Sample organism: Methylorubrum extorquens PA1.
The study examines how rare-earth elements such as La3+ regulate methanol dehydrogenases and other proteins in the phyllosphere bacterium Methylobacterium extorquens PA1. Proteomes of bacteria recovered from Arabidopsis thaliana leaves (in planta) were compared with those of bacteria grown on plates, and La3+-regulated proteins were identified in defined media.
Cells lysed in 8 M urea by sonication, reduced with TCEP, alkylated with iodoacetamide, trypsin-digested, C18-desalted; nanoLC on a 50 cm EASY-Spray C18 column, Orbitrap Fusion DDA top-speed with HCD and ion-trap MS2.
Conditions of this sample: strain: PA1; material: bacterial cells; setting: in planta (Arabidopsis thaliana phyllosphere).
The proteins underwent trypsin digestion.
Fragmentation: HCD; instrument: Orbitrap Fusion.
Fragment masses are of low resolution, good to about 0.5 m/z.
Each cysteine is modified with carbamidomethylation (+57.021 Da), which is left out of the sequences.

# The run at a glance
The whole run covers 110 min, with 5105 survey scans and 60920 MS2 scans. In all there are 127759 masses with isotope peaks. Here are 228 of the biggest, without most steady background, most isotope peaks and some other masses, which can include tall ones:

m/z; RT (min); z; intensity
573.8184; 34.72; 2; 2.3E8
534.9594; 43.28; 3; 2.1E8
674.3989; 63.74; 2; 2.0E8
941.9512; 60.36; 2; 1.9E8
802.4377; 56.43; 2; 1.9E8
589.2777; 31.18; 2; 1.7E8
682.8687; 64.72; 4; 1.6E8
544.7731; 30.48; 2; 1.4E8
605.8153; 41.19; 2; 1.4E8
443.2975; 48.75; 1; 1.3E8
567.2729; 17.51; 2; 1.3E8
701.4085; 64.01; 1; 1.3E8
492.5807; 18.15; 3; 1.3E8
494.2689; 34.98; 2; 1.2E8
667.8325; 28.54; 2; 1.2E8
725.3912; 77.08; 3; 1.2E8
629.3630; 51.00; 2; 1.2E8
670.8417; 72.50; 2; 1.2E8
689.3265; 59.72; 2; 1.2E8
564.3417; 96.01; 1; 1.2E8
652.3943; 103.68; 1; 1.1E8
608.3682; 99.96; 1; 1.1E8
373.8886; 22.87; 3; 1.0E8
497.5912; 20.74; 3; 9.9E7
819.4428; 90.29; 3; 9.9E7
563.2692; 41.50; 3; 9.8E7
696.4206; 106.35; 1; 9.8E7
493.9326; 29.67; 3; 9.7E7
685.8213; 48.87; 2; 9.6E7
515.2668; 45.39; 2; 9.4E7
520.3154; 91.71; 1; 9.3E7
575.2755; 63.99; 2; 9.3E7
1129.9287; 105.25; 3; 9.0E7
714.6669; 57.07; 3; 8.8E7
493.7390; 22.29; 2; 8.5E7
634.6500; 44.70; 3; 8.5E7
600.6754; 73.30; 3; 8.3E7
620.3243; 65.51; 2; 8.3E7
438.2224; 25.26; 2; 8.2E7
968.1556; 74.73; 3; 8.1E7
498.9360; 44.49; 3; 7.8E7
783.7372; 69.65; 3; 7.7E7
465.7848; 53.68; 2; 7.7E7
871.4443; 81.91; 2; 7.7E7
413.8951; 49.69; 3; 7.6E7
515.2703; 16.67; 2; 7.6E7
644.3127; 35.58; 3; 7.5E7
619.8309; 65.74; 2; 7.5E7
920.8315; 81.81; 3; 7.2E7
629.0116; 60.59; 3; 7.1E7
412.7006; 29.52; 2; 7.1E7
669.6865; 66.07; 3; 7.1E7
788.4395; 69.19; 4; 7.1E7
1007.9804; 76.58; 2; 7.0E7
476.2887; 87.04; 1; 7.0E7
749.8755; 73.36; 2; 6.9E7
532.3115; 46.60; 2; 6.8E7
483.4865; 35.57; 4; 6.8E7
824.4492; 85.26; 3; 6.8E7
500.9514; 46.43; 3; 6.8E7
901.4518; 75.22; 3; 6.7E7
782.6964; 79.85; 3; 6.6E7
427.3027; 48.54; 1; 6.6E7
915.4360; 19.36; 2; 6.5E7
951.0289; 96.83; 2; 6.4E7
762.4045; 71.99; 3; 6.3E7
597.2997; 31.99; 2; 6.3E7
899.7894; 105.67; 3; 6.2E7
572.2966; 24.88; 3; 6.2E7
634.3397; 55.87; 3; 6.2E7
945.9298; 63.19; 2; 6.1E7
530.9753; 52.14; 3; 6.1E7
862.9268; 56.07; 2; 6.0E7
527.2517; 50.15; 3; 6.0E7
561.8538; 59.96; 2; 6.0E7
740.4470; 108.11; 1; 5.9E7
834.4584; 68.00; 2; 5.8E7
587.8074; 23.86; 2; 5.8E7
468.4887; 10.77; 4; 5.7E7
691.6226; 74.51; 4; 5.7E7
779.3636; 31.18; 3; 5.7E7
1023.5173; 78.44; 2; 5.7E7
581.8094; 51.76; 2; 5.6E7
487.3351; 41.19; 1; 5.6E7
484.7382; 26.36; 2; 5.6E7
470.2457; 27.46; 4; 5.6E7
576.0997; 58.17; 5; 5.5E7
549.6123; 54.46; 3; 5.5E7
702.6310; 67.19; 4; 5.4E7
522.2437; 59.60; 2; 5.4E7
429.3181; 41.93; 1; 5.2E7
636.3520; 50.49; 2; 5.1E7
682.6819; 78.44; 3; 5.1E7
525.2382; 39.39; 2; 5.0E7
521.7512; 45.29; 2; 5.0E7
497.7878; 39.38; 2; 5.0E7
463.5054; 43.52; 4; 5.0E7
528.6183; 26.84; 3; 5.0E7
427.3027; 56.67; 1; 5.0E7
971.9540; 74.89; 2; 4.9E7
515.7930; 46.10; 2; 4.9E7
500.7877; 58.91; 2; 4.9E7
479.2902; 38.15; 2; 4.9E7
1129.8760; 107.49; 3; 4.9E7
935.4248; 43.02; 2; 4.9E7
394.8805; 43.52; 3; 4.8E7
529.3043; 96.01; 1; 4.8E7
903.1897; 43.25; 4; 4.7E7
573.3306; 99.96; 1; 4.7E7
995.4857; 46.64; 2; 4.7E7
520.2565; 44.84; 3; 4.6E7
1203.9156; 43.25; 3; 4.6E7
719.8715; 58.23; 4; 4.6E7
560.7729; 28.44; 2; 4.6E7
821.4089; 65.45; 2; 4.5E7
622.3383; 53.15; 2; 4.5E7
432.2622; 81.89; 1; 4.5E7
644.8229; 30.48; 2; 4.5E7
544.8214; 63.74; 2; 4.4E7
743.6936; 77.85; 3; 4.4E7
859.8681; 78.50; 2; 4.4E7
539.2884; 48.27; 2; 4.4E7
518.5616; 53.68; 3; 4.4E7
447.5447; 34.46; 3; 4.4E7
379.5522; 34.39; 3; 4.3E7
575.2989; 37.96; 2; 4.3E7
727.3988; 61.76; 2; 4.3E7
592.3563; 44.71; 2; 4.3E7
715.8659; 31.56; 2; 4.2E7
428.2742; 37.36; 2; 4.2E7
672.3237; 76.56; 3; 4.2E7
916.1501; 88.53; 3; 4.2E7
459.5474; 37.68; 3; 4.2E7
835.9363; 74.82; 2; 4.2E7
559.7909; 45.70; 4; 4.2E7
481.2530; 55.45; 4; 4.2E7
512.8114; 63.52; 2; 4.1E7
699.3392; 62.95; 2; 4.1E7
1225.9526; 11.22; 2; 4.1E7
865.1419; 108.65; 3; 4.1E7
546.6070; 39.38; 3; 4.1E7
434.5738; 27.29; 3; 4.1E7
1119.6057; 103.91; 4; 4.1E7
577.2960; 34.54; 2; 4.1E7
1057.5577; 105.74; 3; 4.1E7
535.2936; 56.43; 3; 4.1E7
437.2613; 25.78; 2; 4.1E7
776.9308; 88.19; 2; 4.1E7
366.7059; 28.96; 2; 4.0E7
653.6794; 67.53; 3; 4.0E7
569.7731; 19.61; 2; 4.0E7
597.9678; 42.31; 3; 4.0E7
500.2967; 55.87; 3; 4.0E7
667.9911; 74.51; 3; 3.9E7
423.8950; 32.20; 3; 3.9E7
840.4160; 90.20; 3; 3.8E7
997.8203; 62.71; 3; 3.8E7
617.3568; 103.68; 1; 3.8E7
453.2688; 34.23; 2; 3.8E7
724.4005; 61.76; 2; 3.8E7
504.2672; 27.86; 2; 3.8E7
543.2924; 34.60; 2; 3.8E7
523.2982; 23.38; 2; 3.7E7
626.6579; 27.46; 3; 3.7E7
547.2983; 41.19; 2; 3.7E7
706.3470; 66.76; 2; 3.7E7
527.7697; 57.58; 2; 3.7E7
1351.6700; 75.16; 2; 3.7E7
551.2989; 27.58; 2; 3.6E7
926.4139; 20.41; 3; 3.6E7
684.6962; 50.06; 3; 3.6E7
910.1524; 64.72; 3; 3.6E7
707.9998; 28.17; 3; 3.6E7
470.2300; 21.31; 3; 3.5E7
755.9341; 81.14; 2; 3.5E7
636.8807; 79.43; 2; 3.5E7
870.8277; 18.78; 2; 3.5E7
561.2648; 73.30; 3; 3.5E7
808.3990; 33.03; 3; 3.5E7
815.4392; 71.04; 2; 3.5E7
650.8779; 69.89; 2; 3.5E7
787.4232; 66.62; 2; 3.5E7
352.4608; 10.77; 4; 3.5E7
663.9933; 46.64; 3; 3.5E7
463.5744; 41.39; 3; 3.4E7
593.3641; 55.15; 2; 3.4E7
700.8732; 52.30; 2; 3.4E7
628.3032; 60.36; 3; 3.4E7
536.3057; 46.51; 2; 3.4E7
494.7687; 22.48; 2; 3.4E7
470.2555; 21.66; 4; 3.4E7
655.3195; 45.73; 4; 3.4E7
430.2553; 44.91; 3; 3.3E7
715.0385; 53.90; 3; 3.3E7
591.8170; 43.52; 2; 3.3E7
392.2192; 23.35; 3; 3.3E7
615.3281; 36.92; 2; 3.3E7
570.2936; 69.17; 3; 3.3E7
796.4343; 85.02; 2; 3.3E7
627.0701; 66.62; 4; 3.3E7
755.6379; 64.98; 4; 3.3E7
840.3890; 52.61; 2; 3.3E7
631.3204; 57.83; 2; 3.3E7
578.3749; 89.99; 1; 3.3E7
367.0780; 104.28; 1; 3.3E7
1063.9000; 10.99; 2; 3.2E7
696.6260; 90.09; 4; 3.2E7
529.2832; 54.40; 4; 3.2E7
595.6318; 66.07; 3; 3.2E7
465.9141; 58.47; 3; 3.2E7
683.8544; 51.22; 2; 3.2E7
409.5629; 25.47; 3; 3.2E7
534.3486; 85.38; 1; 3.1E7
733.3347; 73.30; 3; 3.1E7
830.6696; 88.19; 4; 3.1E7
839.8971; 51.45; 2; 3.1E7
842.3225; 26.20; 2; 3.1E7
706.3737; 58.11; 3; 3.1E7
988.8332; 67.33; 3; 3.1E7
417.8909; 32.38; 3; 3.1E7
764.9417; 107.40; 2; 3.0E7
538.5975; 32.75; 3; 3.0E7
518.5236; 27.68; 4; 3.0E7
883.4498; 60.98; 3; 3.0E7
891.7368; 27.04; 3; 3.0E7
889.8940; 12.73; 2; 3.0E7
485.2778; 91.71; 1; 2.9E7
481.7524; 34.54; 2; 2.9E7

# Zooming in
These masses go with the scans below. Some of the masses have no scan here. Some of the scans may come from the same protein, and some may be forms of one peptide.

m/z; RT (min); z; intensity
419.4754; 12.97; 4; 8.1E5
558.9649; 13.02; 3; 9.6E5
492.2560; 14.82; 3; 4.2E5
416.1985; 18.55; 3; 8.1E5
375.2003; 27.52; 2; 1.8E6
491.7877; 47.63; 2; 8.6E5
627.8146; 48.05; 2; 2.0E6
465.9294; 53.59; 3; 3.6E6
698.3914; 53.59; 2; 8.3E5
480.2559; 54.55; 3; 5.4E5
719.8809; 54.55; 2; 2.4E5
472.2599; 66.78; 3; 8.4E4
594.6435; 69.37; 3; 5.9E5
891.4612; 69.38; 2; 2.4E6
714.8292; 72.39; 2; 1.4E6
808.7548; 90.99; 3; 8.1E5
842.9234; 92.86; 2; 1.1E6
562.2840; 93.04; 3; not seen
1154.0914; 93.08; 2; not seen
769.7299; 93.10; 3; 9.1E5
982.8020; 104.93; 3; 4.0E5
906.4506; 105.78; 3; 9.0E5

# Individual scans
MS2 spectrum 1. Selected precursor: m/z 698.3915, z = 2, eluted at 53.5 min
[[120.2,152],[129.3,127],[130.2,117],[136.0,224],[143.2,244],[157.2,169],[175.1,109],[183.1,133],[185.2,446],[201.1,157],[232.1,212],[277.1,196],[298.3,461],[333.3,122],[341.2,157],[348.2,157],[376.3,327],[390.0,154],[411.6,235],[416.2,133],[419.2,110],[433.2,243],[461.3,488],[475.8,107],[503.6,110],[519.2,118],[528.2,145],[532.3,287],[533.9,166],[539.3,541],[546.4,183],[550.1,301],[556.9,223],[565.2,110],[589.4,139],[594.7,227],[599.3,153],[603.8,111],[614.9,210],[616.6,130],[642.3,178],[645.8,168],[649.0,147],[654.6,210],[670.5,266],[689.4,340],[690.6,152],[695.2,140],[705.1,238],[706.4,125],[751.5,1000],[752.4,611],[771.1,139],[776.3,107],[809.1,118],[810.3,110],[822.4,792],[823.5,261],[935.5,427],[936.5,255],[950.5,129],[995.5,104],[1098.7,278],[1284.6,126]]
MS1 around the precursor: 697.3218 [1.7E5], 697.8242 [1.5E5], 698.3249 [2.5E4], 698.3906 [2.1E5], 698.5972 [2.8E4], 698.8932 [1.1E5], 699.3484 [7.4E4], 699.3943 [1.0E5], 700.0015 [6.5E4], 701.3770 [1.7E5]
Top candidate: LALYLAPDHAVGR (prob. 0.99)
From: Tetratricopeptide TPR_2 repeat protein (TK0001_2633, A0A2N9APG1, Methylorubrum extorquens)
Peaks accounted for:
y7 751.5
y8 822.4
y7+i 752.4
y5 539.3
b4 461.3
b3 298.3
b2 185.2
y9 935.5
prec-H2O^2 689.4
y7^2 376.3
y10^2 550.1
y10 1098.7
y8+i 823.5
y9+i 936.5
imm Y 136.0
y2 232.1
a5 546.4
a2 157.2
y1 175.1

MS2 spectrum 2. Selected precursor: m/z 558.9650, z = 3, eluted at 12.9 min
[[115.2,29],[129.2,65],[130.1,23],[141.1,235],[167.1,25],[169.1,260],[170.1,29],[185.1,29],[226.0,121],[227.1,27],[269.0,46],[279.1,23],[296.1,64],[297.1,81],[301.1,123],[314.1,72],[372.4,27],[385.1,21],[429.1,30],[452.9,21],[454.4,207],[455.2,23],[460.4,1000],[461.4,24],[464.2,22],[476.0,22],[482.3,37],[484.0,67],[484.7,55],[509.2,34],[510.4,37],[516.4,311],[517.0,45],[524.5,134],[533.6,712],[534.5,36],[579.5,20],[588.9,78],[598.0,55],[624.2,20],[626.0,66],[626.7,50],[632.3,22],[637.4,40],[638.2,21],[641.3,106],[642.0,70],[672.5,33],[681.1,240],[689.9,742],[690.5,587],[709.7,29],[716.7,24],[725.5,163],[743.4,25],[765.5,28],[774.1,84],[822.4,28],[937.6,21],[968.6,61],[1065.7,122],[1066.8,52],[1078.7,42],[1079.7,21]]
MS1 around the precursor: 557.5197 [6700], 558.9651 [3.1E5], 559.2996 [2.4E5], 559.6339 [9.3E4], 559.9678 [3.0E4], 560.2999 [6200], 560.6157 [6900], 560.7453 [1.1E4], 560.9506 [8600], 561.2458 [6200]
Top candidate: GAPAPSEPPGAADKKPGK (prob. 0.99)
From: Tetratricopeptide TPR_2 repeat protein (TK0001_2633, A0A2N9APG1, Methylorubrum extorquens)
Peaks accounted for:
y14^3 460.4
y14^2 689.9
y11^2 533.6
y16^3 516.4
y14-H2O^2 681.1
y14-H2O^3 454.4
y15^2 or y7-H2O 725.5
y11-H2O^2 524.5
y3 301.1
y11 1065.7
b3 226.0
y13^2 641.3
y16^2 774.1
b4 297.1
y10 968.6
y12^2 598.0
y11+i 1066.8
y6 672.5
y7 743.4

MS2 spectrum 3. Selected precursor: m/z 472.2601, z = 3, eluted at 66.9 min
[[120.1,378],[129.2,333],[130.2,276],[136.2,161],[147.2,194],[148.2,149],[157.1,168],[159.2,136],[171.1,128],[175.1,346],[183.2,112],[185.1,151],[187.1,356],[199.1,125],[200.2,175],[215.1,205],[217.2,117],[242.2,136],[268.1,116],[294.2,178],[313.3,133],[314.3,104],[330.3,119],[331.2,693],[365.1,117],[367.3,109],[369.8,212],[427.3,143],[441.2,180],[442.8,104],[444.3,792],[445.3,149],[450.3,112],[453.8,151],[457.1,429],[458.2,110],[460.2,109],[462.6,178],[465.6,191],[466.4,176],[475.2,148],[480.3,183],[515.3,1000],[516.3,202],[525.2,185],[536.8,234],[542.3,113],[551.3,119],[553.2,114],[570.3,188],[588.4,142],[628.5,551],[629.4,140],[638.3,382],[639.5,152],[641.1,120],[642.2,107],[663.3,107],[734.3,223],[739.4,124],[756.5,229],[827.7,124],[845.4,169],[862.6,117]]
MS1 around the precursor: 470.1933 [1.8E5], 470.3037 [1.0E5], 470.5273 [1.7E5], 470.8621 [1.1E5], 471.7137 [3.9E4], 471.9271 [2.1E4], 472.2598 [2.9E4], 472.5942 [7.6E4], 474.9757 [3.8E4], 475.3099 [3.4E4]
Top candidate: ESSNGLAQLALGVR (prob. 0.99)
From: Tetratricopeptide TPR_2 repeat protein (TK0001_2633, A0A2N9APG1, Methylorubrum extorquens)
Peaks accounted for:
y5 515.3
y4 444.3
y3 331.2
y6 628.5
b5-H2O 457.1
y1 175.1
y7 756.5
y5+i 516.3
b6-H2O 570.3
y1-H2O 157.1
y4+i 445.3
b5 475.2
y6+i 629.4
b2-H2O 199.1
b7^2 330.3
b5-H2O+i 458.2

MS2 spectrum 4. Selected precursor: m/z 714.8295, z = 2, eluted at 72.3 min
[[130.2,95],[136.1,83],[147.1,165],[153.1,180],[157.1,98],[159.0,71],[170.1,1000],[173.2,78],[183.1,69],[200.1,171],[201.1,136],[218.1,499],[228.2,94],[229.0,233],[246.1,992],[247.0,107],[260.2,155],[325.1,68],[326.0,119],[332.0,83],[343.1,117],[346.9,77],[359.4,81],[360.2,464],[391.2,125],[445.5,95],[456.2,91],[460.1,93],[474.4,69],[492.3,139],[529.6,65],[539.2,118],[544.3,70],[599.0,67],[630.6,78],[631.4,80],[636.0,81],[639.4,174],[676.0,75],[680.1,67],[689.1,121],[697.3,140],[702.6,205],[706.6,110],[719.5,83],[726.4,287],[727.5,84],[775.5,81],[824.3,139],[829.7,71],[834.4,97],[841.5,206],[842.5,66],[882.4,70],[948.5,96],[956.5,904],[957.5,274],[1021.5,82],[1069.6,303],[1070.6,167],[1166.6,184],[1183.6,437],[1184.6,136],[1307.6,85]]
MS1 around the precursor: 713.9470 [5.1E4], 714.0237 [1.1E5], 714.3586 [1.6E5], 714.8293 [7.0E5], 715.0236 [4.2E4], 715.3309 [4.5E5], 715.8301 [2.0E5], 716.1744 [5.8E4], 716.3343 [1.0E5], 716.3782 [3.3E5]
Top candidate: NMNIDDSFTMLK (prob. 0.99)
From: Tetratricopeptide TPR_2 repeat protein (TK0001_2633, A0A2N9APG1, Methylorubrum extorquens)
Peaks accounted for:
b2 246.1
y8 956.5
a2 218.1
b3 360.2
y10 1183.6
y9 1069.6
y6 726.4
y8+i 957.5
y7 841.5
y10-NH3 1166.6
y5 639.4
y9+i 1070.6
y1 147.1
y2 260.2
y4 492.3
y10+i 1184.6
y3 391.2
b3-NH3 343.1
y1-NH3 130.2
b2-H2O 228.2
b4-NH3 456.2
y6+i 727.5
a3 332.0
b9-NH3 1021.5
y4-H2O 474.4
y7+i 842.5

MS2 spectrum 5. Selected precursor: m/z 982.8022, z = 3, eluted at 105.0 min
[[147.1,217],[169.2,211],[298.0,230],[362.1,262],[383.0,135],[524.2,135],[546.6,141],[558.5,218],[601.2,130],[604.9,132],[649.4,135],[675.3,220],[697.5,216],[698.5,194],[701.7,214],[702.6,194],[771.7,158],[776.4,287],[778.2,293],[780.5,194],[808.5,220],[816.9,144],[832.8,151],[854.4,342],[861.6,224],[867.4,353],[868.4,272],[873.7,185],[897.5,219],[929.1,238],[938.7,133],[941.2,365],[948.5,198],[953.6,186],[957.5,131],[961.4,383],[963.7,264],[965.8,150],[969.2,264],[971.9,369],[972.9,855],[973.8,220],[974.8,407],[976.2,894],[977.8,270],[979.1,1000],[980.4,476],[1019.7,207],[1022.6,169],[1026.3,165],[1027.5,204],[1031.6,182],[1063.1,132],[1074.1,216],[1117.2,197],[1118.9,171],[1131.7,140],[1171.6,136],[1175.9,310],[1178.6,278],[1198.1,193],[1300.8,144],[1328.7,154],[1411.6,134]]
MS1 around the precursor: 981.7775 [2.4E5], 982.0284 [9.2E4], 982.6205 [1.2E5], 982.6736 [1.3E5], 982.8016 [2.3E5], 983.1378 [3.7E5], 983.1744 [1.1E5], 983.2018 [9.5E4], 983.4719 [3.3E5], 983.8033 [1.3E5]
Top candidate: ESSPLSEYEPAESLEGNFLSAYIAGASK (prob. 0.90)
From: Tetratricopeptide TPR_2 repeat protein (TK0001_2633, A0A2N9APG1, Methylorubrum extorquens)
Peaks accounted for:
b18-H2O^2 974.8
y9 867.4
y4 362.1
y1 147.1
y20^2 1027.5
y8 780.5
b19-H2O^2 1031.6
b9 1022.6
b6 601.2

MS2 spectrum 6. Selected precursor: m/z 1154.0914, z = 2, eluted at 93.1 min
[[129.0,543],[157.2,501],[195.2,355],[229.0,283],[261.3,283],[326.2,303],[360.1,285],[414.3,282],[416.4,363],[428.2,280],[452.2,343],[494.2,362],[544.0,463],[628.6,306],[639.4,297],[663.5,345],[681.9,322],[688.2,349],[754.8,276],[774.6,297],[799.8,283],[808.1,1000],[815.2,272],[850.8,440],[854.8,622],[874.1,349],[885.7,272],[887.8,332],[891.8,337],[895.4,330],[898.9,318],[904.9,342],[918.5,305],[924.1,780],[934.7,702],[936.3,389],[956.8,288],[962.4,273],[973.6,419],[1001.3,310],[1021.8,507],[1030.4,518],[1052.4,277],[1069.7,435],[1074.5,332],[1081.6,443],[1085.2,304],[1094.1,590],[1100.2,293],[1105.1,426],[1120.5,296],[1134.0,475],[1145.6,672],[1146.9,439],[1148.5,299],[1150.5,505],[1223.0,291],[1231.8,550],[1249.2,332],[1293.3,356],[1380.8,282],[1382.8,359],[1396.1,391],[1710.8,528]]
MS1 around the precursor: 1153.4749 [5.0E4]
Top candidate: GAAADLTGTLLTAWAYAGAGDGKR (prob. 0.60)
From: Tetratricopeptide TPR_2 repeat protein (TK0001_2633, A0A2N9APG1, Methylorubrum extorquens), if the peptide is right
Peaks accounted for:
y17^2 854.8
b2 129.0
y1-H2O 157.2
y18^2 904.9
b8-H2O 639.4
y3 360.1

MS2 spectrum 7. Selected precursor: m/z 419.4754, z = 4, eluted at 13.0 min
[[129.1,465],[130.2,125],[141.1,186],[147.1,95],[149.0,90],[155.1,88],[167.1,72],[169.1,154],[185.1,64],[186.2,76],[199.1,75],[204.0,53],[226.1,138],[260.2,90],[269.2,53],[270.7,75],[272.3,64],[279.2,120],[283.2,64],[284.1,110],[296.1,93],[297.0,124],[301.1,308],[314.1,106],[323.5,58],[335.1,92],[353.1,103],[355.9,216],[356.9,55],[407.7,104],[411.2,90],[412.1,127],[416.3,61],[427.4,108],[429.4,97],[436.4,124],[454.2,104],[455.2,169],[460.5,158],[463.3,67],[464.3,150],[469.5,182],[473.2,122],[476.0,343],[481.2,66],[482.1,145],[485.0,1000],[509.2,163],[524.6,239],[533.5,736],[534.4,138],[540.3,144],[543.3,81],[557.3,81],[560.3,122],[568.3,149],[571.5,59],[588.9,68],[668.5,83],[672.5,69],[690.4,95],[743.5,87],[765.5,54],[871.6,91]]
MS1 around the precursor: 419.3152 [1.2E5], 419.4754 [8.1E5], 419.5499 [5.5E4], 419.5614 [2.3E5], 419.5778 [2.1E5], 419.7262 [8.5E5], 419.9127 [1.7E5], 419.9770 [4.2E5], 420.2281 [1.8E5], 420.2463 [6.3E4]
The same neutral mass as scan 2, at another charge and at about the same time. Shared peaks include scan 2's b3, b4, y3, y6, y7, y11^2 and y14^3.
Top candidate: GAPAPSEPPGAADKKPGK (prob. 0.99)
From: Tetratricopeptide TPR_2 repeat protein (TK0001_2633, A0A2N9APG1, Methylorubrum extorquens)
Peaks accounted for:
y10^2 485.0
y11^2 533.5
b2 or y1-H2O 129.1
y10-H2O^2 476.0
y3 301.1
y14^3 460.5
y5-NH3 or y17^3 540.3
b3 226.1
y9^2 436.4
b4 297.0
y5^2 or b4-H2O 279.2
y8^2 407.7
y4 429.4
y1 147.1
y9 871.6
y4-H2O 411.2
y7 743.5
y5 557.3
y2-H2O 186.2
y6 672.5
y12-H2O^2 588.9
b6-H2O 463.3
b6 481.2
y3-H2O 283.2
a4 269.2
y2 204.0

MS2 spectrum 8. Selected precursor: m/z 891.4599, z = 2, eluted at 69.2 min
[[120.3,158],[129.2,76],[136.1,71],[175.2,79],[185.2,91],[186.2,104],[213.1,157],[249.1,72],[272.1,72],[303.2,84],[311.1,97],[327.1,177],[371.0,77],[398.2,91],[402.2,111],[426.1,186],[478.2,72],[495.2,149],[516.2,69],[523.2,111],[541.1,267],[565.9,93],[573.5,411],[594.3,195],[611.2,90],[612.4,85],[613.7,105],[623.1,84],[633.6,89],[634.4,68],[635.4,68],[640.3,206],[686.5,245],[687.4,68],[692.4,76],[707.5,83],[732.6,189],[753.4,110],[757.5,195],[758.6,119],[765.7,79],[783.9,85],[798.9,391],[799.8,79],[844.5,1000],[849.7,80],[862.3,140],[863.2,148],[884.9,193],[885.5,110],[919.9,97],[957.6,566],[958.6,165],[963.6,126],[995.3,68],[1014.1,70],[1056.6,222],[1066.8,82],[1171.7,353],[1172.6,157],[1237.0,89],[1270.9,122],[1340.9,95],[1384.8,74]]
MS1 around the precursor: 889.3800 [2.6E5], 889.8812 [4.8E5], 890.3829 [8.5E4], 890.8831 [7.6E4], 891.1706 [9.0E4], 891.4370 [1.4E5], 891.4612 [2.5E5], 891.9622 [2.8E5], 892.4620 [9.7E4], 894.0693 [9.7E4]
Top candidate: ANPDNVDVISALGNVQR (prob. 0.99)
From: Tetratricopeptide TPR_2 repeat protein (TK0001_2633, A0A2N9APG1, Methylorubrum extorquens)
Peaks accounted for:
y8 844.5
y9 957.6
y5 573.5
y15^2 798.9
y11 1171.7
y6 686.5
y10 1056.6
b6-NH3 594.3
y7 757.5
y9+i 958.6
y11+i 1172.6
b5-NH3 495.2
y12 1270.9
y7+i 758.6
y3 402.2
b2 186.2
b4 398.2
b6 611.2
y2 303.2
y1 175.2
y13 1384.8
y4 516.2
y6+i 687.4

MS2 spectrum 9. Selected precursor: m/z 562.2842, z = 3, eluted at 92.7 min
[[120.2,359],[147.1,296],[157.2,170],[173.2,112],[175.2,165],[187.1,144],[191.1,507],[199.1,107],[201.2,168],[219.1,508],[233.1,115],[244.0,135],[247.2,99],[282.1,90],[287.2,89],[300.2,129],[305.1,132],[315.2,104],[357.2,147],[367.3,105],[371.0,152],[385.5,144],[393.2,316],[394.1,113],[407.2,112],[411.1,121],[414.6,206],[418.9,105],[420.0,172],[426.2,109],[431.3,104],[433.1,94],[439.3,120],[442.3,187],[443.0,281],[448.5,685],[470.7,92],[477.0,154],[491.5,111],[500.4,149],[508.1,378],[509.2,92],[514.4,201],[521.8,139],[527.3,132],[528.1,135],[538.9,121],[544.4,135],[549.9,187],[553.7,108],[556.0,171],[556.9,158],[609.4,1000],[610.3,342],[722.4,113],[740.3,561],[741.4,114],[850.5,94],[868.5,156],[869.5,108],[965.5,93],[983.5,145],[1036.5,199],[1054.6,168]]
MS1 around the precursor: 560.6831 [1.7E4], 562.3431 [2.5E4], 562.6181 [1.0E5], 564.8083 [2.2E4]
Top candidate: AFVSLLADGAMTDAFR (prob. 0.99)
From: Tetratricopeptide TPR_2 repeat protein (TK0001_2633, A0A2N9APG1, Methylorubrum extorquens)
Peaks accounted for:
y5 609.4
y6 740.3
b2 219.1
a2 191.1
y4 508.1
imm F 120.2
y5+i 610.3
y3 393.2
y1-H2O 157.2
b2-H2O 201.2
y10 1054.6
y1 175.2
y8 868.5
b5-H2O 500.4
y9 983.5
y10^2 528.1
y2-NH3 or y5^2 305.1
b3-H2O 300.2
b11^2 538.9
y6+i 741.4
y3+i 394.1
y6-H2O 722.4
y8+i 869.5
y4+i 509.2

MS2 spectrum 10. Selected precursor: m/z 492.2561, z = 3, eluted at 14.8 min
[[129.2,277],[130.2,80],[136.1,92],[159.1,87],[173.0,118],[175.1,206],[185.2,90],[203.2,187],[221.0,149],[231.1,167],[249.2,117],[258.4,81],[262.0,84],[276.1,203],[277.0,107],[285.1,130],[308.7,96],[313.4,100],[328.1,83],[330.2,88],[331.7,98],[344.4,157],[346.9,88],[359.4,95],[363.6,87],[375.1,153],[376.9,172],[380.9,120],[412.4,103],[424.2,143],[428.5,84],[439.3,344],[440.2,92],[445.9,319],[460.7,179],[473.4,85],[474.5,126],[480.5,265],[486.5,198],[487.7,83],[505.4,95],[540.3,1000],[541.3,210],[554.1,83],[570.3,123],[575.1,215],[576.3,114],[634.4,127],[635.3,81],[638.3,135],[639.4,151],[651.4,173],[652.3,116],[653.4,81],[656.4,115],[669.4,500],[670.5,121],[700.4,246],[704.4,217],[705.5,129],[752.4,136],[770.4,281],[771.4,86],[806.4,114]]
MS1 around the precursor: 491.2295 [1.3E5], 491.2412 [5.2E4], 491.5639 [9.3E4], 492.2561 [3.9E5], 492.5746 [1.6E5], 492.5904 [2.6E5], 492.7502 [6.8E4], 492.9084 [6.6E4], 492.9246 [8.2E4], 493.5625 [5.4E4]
Top candidate: KKFTEATETYTR (prob. 0.99)
From: Tetratricopeptide TPR_2 repeat protein (TK0001_2633, A0A2N9APG1, Methylorubrum extorquens)
Peaks accounted for:
y4 540.3
y5 669.4
y3 439.3
y6 770.4
b2^2 129.2
y4+i 541.3
y1 175.1
y2 276.1
b5 634.4
y5+i 670.5
b7 806.4
b4 505.4
imm Y 136.1
y3+i 440.2
y6+i 771.4

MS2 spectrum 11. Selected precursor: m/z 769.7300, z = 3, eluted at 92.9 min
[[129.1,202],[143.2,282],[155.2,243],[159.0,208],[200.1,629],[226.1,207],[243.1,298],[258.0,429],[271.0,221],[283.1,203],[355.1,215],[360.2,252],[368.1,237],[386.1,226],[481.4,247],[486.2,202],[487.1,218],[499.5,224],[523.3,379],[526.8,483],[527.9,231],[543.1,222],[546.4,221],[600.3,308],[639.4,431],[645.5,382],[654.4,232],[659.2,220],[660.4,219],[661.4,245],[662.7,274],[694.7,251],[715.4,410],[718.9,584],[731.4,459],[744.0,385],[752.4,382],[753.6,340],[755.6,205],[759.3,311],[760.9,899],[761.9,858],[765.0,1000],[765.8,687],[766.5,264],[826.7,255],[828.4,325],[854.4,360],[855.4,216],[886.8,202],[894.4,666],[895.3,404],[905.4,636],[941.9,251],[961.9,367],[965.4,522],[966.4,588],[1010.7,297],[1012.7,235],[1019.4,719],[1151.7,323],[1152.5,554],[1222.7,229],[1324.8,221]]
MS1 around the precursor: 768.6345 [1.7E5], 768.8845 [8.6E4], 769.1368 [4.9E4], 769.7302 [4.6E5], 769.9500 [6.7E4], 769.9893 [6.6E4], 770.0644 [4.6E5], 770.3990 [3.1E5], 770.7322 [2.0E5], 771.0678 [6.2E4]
Top candidate: GAAADLTGTLLTAWAYAGAGDGKR (prob. 0.99)
From: Tetratricopeptide TPR_2 repeat protein (TK0001_2633, A0A2N9APG1, Methylorubrum extorquens)
Peaks accounted for:
y20^2 1019.4
y9 894.4
y18^2 905.4
b3 200.1
y14^2 718.9
y10 965.4
y8 731.4
y9+i 895.3
y19^2 961.9
y17^2 854.4
y11 1151.7
b7 600.3
a4 243.1
y13^2 or b14-H2O^2 662.7
y15-H2O^2 766.5
y3 360.2
b5-H2O 368.1
y12 1222.7
b5 386.1
b6 499.5
b12^2 543.1
b4 271.0
b14-H2O 1324.8
imm W 159.0
b2 129.1

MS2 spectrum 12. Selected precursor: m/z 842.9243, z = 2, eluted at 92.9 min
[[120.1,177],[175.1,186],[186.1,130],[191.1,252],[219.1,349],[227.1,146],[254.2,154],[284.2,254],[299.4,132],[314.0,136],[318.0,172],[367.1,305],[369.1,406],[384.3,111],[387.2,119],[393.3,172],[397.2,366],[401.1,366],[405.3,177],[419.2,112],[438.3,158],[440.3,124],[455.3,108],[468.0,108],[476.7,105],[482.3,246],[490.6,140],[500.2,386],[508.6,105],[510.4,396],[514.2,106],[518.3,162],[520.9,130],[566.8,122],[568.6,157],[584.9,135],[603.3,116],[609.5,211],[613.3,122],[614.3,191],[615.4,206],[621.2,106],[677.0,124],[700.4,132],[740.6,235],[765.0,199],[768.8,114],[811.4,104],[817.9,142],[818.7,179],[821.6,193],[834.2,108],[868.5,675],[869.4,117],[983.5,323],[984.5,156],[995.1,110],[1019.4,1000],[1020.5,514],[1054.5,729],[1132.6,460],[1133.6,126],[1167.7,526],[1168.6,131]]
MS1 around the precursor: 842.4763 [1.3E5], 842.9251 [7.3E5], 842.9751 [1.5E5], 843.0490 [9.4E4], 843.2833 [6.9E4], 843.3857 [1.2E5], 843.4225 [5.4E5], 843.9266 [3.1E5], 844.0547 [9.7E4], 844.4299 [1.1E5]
Same neutral mass as scan 9, at another charge and at about the same time. Recurring here: that scan's y1, y3, y4, y5, y6, y8, y9 and y10.
Top candidate: AFVSLLADGAMTDAFR (prob. 0.99)
From: Tetratricopeptide TPR_2 repeat protein (TK0001_2633, A0A2N9APG1, Methylorubrum extorquens)
Peaks accounted for:
y10 1054.5
y8 868.5
y11 1167.7
b5-H2O 500.2
b2 219.1
y9 983.5
a2 191.1
y6 740.6
y5 609.5
y1 175.1
imm F 120.1
b4 405.3
y3 393.3
b5 518.3
y9+i 984.5
y11+i 1168.6
b6-H2O 613.3
b4-H2O 387.2
y8+i 869.4
prec-H2O^2 834.2
y4 508.6
y7 811.4

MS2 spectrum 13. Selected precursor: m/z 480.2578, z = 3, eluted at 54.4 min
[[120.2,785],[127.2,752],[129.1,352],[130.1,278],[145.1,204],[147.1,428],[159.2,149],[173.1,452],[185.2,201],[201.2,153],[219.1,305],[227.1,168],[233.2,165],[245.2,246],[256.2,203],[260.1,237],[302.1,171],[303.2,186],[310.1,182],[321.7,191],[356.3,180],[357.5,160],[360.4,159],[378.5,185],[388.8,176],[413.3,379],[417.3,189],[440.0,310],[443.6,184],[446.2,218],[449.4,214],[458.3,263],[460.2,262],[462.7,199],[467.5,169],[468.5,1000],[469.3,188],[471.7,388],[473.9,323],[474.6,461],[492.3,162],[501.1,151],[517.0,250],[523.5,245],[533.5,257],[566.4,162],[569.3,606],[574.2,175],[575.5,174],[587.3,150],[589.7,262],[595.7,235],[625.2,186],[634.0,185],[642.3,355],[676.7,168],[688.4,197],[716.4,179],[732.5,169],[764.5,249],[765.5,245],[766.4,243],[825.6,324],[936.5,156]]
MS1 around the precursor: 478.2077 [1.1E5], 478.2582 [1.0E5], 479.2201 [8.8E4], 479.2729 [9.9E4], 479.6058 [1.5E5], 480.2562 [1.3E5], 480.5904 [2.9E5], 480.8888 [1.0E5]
Top candidate: GDEALQHLDTVLK (prob. 0.99)
From: Tetratricopeptide TPR_2 repeat protein (TK0001_2633, A0A2N9APG1, Methylorubrum extorquens)
Peaks accounted for:
y10^2 569.3
prec-H2O^3 474.6
b2 173.1
y1 147.1
y7^2 413.3
y1-H2O 129.1
y7 825.6
y4 460.2
y2 260.1
a2 145.1
y6 688.4
y11^2 634.0
y5 575.5
b3 302.1

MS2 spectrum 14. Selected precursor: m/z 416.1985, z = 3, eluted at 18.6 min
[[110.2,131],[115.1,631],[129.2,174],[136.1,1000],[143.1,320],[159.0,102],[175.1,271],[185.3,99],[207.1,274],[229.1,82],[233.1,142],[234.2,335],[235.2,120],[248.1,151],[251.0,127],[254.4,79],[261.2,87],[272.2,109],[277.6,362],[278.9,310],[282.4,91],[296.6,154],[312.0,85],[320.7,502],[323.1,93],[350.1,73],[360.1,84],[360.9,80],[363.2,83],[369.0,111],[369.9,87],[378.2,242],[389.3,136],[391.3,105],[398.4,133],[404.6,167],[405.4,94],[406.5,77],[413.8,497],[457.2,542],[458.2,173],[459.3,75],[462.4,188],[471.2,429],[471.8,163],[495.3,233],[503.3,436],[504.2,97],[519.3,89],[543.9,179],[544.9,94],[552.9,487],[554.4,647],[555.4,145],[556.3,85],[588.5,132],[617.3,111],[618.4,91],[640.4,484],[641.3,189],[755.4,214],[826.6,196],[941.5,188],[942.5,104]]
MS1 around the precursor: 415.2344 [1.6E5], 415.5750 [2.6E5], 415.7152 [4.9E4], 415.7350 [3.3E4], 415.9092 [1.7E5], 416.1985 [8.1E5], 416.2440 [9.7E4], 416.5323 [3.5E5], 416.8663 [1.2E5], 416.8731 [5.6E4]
Top candidate: AAYDADHNTLR (prob. 0.99)
From: Tetratricopeptide TPR_2 repeat protein (TK0001_2633, A0A2N9APG1, Methylorubrum extorquens)
Peaks accounted for:
imm Y 136.1
a2 115.1
y5^2 320.7
y7^2 413.8
y9^2 552.9
y5 640.4
y4 503.3
y8^2 471.2
b2 143.1
y1 175.1
y6^2 378.2
y6 755.4
y7 826.6
y5+i 641.3
y8 941.5
y3 389.3
y10^2 588.5
imm H 110.2
y8+i 942.5
y4+i 504.2

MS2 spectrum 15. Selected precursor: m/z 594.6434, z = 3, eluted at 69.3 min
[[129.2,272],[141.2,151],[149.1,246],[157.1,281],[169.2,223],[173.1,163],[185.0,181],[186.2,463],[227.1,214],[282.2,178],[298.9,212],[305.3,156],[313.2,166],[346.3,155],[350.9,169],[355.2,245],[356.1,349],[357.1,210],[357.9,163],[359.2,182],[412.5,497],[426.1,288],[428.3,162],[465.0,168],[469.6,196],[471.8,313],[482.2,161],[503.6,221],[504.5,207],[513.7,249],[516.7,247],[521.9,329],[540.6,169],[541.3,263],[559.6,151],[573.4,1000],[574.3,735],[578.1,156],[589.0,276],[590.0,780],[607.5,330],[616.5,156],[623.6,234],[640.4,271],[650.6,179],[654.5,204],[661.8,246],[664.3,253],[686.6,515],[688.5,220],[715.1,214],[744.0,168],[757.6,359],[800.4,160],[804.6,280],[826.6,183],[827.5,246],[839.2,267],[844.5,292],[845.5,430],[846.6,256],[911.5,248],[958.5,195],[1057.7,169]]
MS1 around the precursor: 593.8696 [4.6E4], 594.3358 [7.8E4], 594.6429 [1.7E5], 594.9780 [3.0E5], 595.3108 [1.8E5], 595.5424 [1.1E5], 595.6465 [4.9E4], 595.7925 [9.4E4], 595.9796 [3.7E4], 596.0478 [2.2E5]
The same neutral mass as scan 8, in a different charge state and at about the same time. The peaks in common include that scan's b2, y5, y6, y7 and y8.
Top candidate: ANPDNVDVISALGNVQR (prob. 0.90)
From: Tetratricopeptide TPR_2 repeat protein (TK0001_2633, A0A2N9APG1, Methylorubrum extorquens)
Peaks accounted for:
y5 573.4
y6 686.6
b2 186.2
y7 757.6
y8 844.5
y1-H2O 157.1
b16^2 804.6
prec-H2O^3 589.0
b10^2 513.7
b2-NH3 169.2

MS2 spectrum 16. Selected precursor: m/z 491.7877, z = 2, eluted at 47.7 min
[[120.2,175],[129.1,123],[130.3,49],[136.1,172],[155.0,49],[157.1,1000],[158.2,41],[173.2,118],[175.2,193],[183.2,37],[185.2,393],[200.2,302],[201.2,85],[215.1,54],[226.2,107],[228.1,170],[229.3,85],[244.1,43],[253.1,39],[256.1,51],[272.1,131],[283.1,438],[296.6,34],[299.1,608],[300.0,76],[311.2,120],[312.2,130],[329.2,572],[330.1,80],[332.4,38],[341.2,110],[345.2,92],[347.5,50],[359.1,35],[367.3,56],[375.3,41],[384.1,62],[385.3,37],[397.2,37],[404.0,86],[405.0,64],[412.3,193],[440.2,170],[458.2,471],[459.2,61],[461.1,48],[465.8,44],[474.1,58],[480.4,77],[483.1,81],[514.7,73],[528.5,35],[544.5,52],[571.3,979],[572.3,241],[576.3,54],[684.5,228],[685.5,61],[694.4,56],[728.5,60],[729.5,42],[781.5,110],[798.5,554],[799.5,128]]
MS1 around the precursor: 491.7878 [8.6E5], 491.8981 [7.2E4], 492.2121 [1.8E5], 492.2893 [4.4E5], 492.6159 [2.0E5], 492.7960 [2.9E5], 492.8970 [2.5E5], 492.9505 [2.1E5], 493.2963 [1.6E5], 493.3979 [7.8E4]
Top candidate: AINLIEPGR (prob. 0.99)
From: Tetratricopeptide TPR_2 repeat protein (TK0001_2633, A0A2N9APG1, Methylorubrum extorquens)
Peaks accounted for:
a2 or y1-H2O 157.1
y5 571.3
b3 299.1
y3 329.2
y7 798.5
y4 458.2
b2 185.2
y5+i 572.3
y6 684.5
y1 175.2
b4 412.3
y4-H2O 440.2
y3-NH3 312.2
y7+i 799.5
y3-H2O 311.2
y7-NH3 781.5
prec-H2O^2 483.1
y4+i 459.2
y6+i 685.5
y2-NH3 215.1

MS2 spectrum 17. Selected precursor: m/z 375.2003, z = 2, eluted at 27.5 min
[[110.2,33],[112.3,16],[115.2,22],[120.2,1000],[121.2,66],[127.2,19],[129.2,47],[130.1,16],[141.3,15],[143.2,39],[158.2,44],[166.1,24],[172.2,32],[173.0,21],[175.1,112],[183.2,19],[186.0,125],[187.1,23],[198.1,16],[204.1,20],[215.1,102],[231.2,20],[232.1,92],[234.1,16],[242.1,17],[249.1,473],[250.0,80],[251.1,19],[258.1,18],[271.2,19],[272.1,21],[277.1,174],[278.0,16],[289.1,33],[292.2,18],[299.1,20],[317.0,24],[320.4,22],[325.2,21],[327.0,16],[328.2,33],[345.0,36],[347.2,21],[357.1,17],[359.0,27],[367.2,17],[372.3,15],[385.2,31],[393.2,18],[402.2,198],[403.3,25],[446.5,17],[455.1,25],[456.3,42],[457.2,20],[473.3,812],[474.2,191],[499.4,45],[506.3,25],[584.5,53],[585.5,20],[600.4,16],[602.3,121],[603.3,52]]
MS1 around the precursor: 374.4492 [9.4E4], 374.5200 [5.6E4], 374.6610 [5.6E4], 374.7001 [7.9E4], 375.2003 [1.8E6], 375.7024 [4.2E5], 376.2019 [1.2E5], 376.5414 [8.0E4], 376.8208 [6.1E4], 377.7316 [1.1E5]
Top candidate: FEAGIGR (prob. 0.99)
From: Tetratricopeptide TPR_2 repeat protein (TK0001_2633, A0A2N9APG1, Methylorubrum extorquens)
Peaks accounted for:
y5 473.3
a2 249.1
y4 402.2
y5+i 474.2
b2 277.1
y6 602.3
y1 175.1
y2-NH3 215.1
y2 232.1
y6+i 603.3
y1-NH3 158.2
y5-NH3 456.3
y3-NH3 328.2
y4-NH3 385.2
y4+i 403.3

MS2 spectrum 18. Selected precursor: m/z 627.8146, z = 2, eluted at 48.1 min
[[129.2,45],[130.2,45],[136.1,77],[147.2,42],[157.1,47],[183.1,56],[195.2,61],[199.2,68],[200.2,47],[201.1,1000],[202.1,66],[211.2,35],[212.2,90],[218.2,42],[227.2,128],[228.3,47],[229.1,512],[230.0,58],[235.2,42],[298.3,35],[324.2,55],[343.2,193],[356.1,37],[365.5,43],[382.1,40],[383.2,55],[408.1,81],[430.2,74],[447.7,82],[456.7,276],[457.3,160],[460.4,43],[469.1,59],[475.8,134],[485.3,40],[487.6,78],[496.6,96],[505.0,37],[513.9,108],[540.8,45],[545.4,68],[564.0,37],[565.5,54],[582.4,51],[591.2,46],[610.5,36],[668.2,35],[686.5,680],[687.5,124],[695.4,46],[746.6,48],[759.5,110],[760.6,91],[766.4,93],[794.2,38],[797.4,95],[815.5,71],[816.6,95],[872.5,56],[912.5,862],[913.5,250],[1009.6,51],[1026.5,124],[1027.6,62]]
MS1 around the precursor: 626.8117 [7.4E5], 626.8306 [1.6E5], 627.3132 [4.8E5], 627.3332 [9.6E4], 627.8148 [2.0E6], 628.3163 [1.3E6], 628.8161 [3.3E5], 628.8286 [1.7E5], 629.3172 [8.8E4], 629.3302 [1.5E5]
Top candidate: DLNPEPEELAK (prob. 0.99)
From: Tetratricopeptide TPR_2 repeat protein (TK0001_2633, A0A2N9APG1, Methylorubrum extorquens)
Peaks accounted for:
a2 201.1
y8 912.5
y6 686.5
b2 229.1
y8^2 456.7
y8+i 913.5
b3 343.2
y9 1026.5
y6+i 687.5
y9^2 513.9
y7-H2O 797.4
b2-NH3 212.2
y7^2 408.1
y7 815.5
y9+i 1027.6
y1-NH3 130.2
y1-H2O 129.2
y4 460.4
y1 147.2
y2 218.2
b2-H2O 211.2

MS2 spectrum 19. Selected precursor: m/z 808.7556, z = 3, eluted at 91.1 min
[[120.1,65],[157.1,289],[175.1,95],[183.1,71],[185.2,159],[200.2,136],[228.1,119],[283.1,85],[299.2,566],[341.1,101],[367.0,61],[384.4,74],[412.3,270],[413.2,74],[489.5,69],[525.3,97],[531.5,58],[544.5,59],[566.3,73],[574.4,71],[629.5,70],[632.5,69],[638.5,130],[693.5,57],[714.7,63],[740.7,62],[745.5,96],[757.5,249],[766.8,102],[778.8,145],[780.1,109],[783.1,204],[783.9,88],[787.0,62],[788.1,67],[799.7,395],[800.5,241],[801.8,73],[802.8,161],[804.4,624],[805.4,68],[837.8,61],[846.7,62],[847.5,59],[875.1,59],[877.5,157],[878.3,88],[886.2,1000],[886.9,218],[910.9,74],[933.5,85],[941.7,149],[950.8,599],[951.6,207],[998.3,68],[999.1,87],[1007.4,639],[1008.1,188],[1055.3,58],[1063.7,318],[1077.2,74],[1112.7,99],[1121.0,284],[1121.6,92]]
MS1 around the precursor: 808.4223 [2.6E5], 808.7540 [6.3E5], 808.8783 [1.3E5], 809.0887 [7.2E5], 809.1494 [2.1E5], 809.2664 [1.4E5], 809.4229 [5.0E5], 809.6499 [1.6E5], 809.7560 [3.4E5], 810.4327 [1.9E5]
Against scan 16, this peptide measures about 1441.68 Da heavier. Recurring here: scan 16's b2, b3, b4 and y1.
Top candidate: AINLIEPGREANNWTLFYFR (prob. 0.99)
From: Tetratricopeptide TPR_2 repeat protein (TK0001_2633, A0A2N9APG1, Methylorubrum extorquens)
Peaks accounted for:
y14^2 886.2
y16^2 1007.4
y15^2 950.8
b3 299.2
y17^2 1063.7
a2 or y1-H2O 157.1
y18^2 1121.0
b4 412.3
prec-H2O^3 802.8
b2 185.2
y15-H2O^2 941.7
b5 525.3
y5 745.5
y1 175.1
a4 384.4
b4+i 413.2
y4 632.5
imm F 120.1
y6 846.7
y13^2 837.8

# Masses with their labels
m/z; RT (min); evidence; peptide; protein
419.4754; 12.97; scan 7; GAPAPSEPPGAADKKPGK; Tetratricopeptide TPR_2 repeat protein (A0A2N9APG1)
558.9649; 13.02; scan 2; GAPAPSEPPGAADKKPGK; Tetratricopeptide TPR_2 repeat protein (A0A2N9APG1)
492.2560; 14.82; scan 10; KKFTEATETYTR; Tetratricopeptide TPR_2 repeat protein (A0A2N9APG1)
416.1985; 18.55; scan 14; AAYDADHNTLR; Tetratricopeptide TPR_2 repeat protein (A0A2N9APG1)
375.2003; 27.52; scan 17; FEAGIGR; Tetratricopeptide TPR_2 repeat protein (A0A2N9APG1)
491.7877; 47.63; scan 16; AINLIEPGR; Tetratricopeptide TPR_2 repeat protein (A0A2N9APG1)
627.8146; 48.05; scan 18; DLNPEPEELAK; Tetratricopeptide TPR_2 repeat protein (A0A2N9APG1)
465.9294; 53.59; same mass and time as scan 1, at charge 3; LALYLAPDHAVGR; Tetratricopeptide TPR_2 repeat protein (A0A2N9APG1)
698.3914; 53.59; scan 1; LALYLAPDHAVGR; Tetratricopeptide TPR_2 repeat protein (A0A2N9APG1)
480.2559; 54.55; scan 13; GDEALQHLDTVLK; Tetratricopeptide TPR_2 repeat protein (A0A2N9APG1)
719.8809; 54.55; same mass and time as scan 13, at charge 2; GDEALQHLDTVLK; Tetratricopeptide TPR_2 repeat protein (A0A2N9APG1)
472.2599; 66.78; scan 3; ESSNGLAQLALGVR; Tetratricopeptide TPR_2 repeat protein (A0A2N9APG1)
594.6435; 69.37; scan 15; ANPDNVDVISALGNVQR; Tetratricopeptide TPR_2 repeat protein (A0A2N9APG1)
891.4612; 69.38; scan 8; ANPDNVDVISALGNVQR; Tetratricopeptide TPR_2 repeat protein (A0A2N9APG1)
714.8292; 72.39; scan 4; NMNIDDSFTMLK; Tetratricopeptide TPR_2 repeat protein (A0A2N9APG1)
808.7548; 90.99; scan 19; AINLIEPGREANNWTLFYFR; Tetratricopeptide TPR_2 repeat protein (A0A2N9APG1)
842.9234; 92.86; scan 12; AFVSLLADGAMTDAFR; Tetratricopeptide TPR_2 repeat protein (A0A2N9APG1)
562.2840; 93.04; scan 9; AFVSLLADGAMTDAFR; Tetratricopeptide TPR_2 repeat protein (A0A2N9APG1)
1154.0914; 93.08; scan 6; GAAADLTGTLLTAWAYAGAGDGKR (uncertain); Tetratricopeptide TPR_2 repeat protein (A0A2N9APG1), if the peptide is right
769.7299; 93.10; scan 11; GAAADLTGTLLTAWAYAGAGDGKR; Tetratricopeptide TPR_2 repeat protein (A0A2N9APG1)
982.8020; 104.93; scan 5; ESSPLSEYEPAESLEGNFLSAYIAGASK; Tetratricopeptide TPR_2 repeat protein (A0A2N9APG1)
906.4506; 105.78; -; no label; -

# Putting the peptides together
- Scans 1, 2, 3, 4, 5, 7, 8, 9, 10, 11, 12, 13, 14, 15, 16, 17, 18 and 19: 15 peptides of Tetratricopeptide TPR_2 repeat protein (TK0001_2633, A0A2N9APG1, Methylorubrum extorquens). These scans cover residues 36-63, 89-104, 113-126, 146-169, 210-220, 228-234, 305-317, 364-393, 396-427, 474-485, 557-567 and 616-633 of its 633 residues. Scan 6 may belong here too.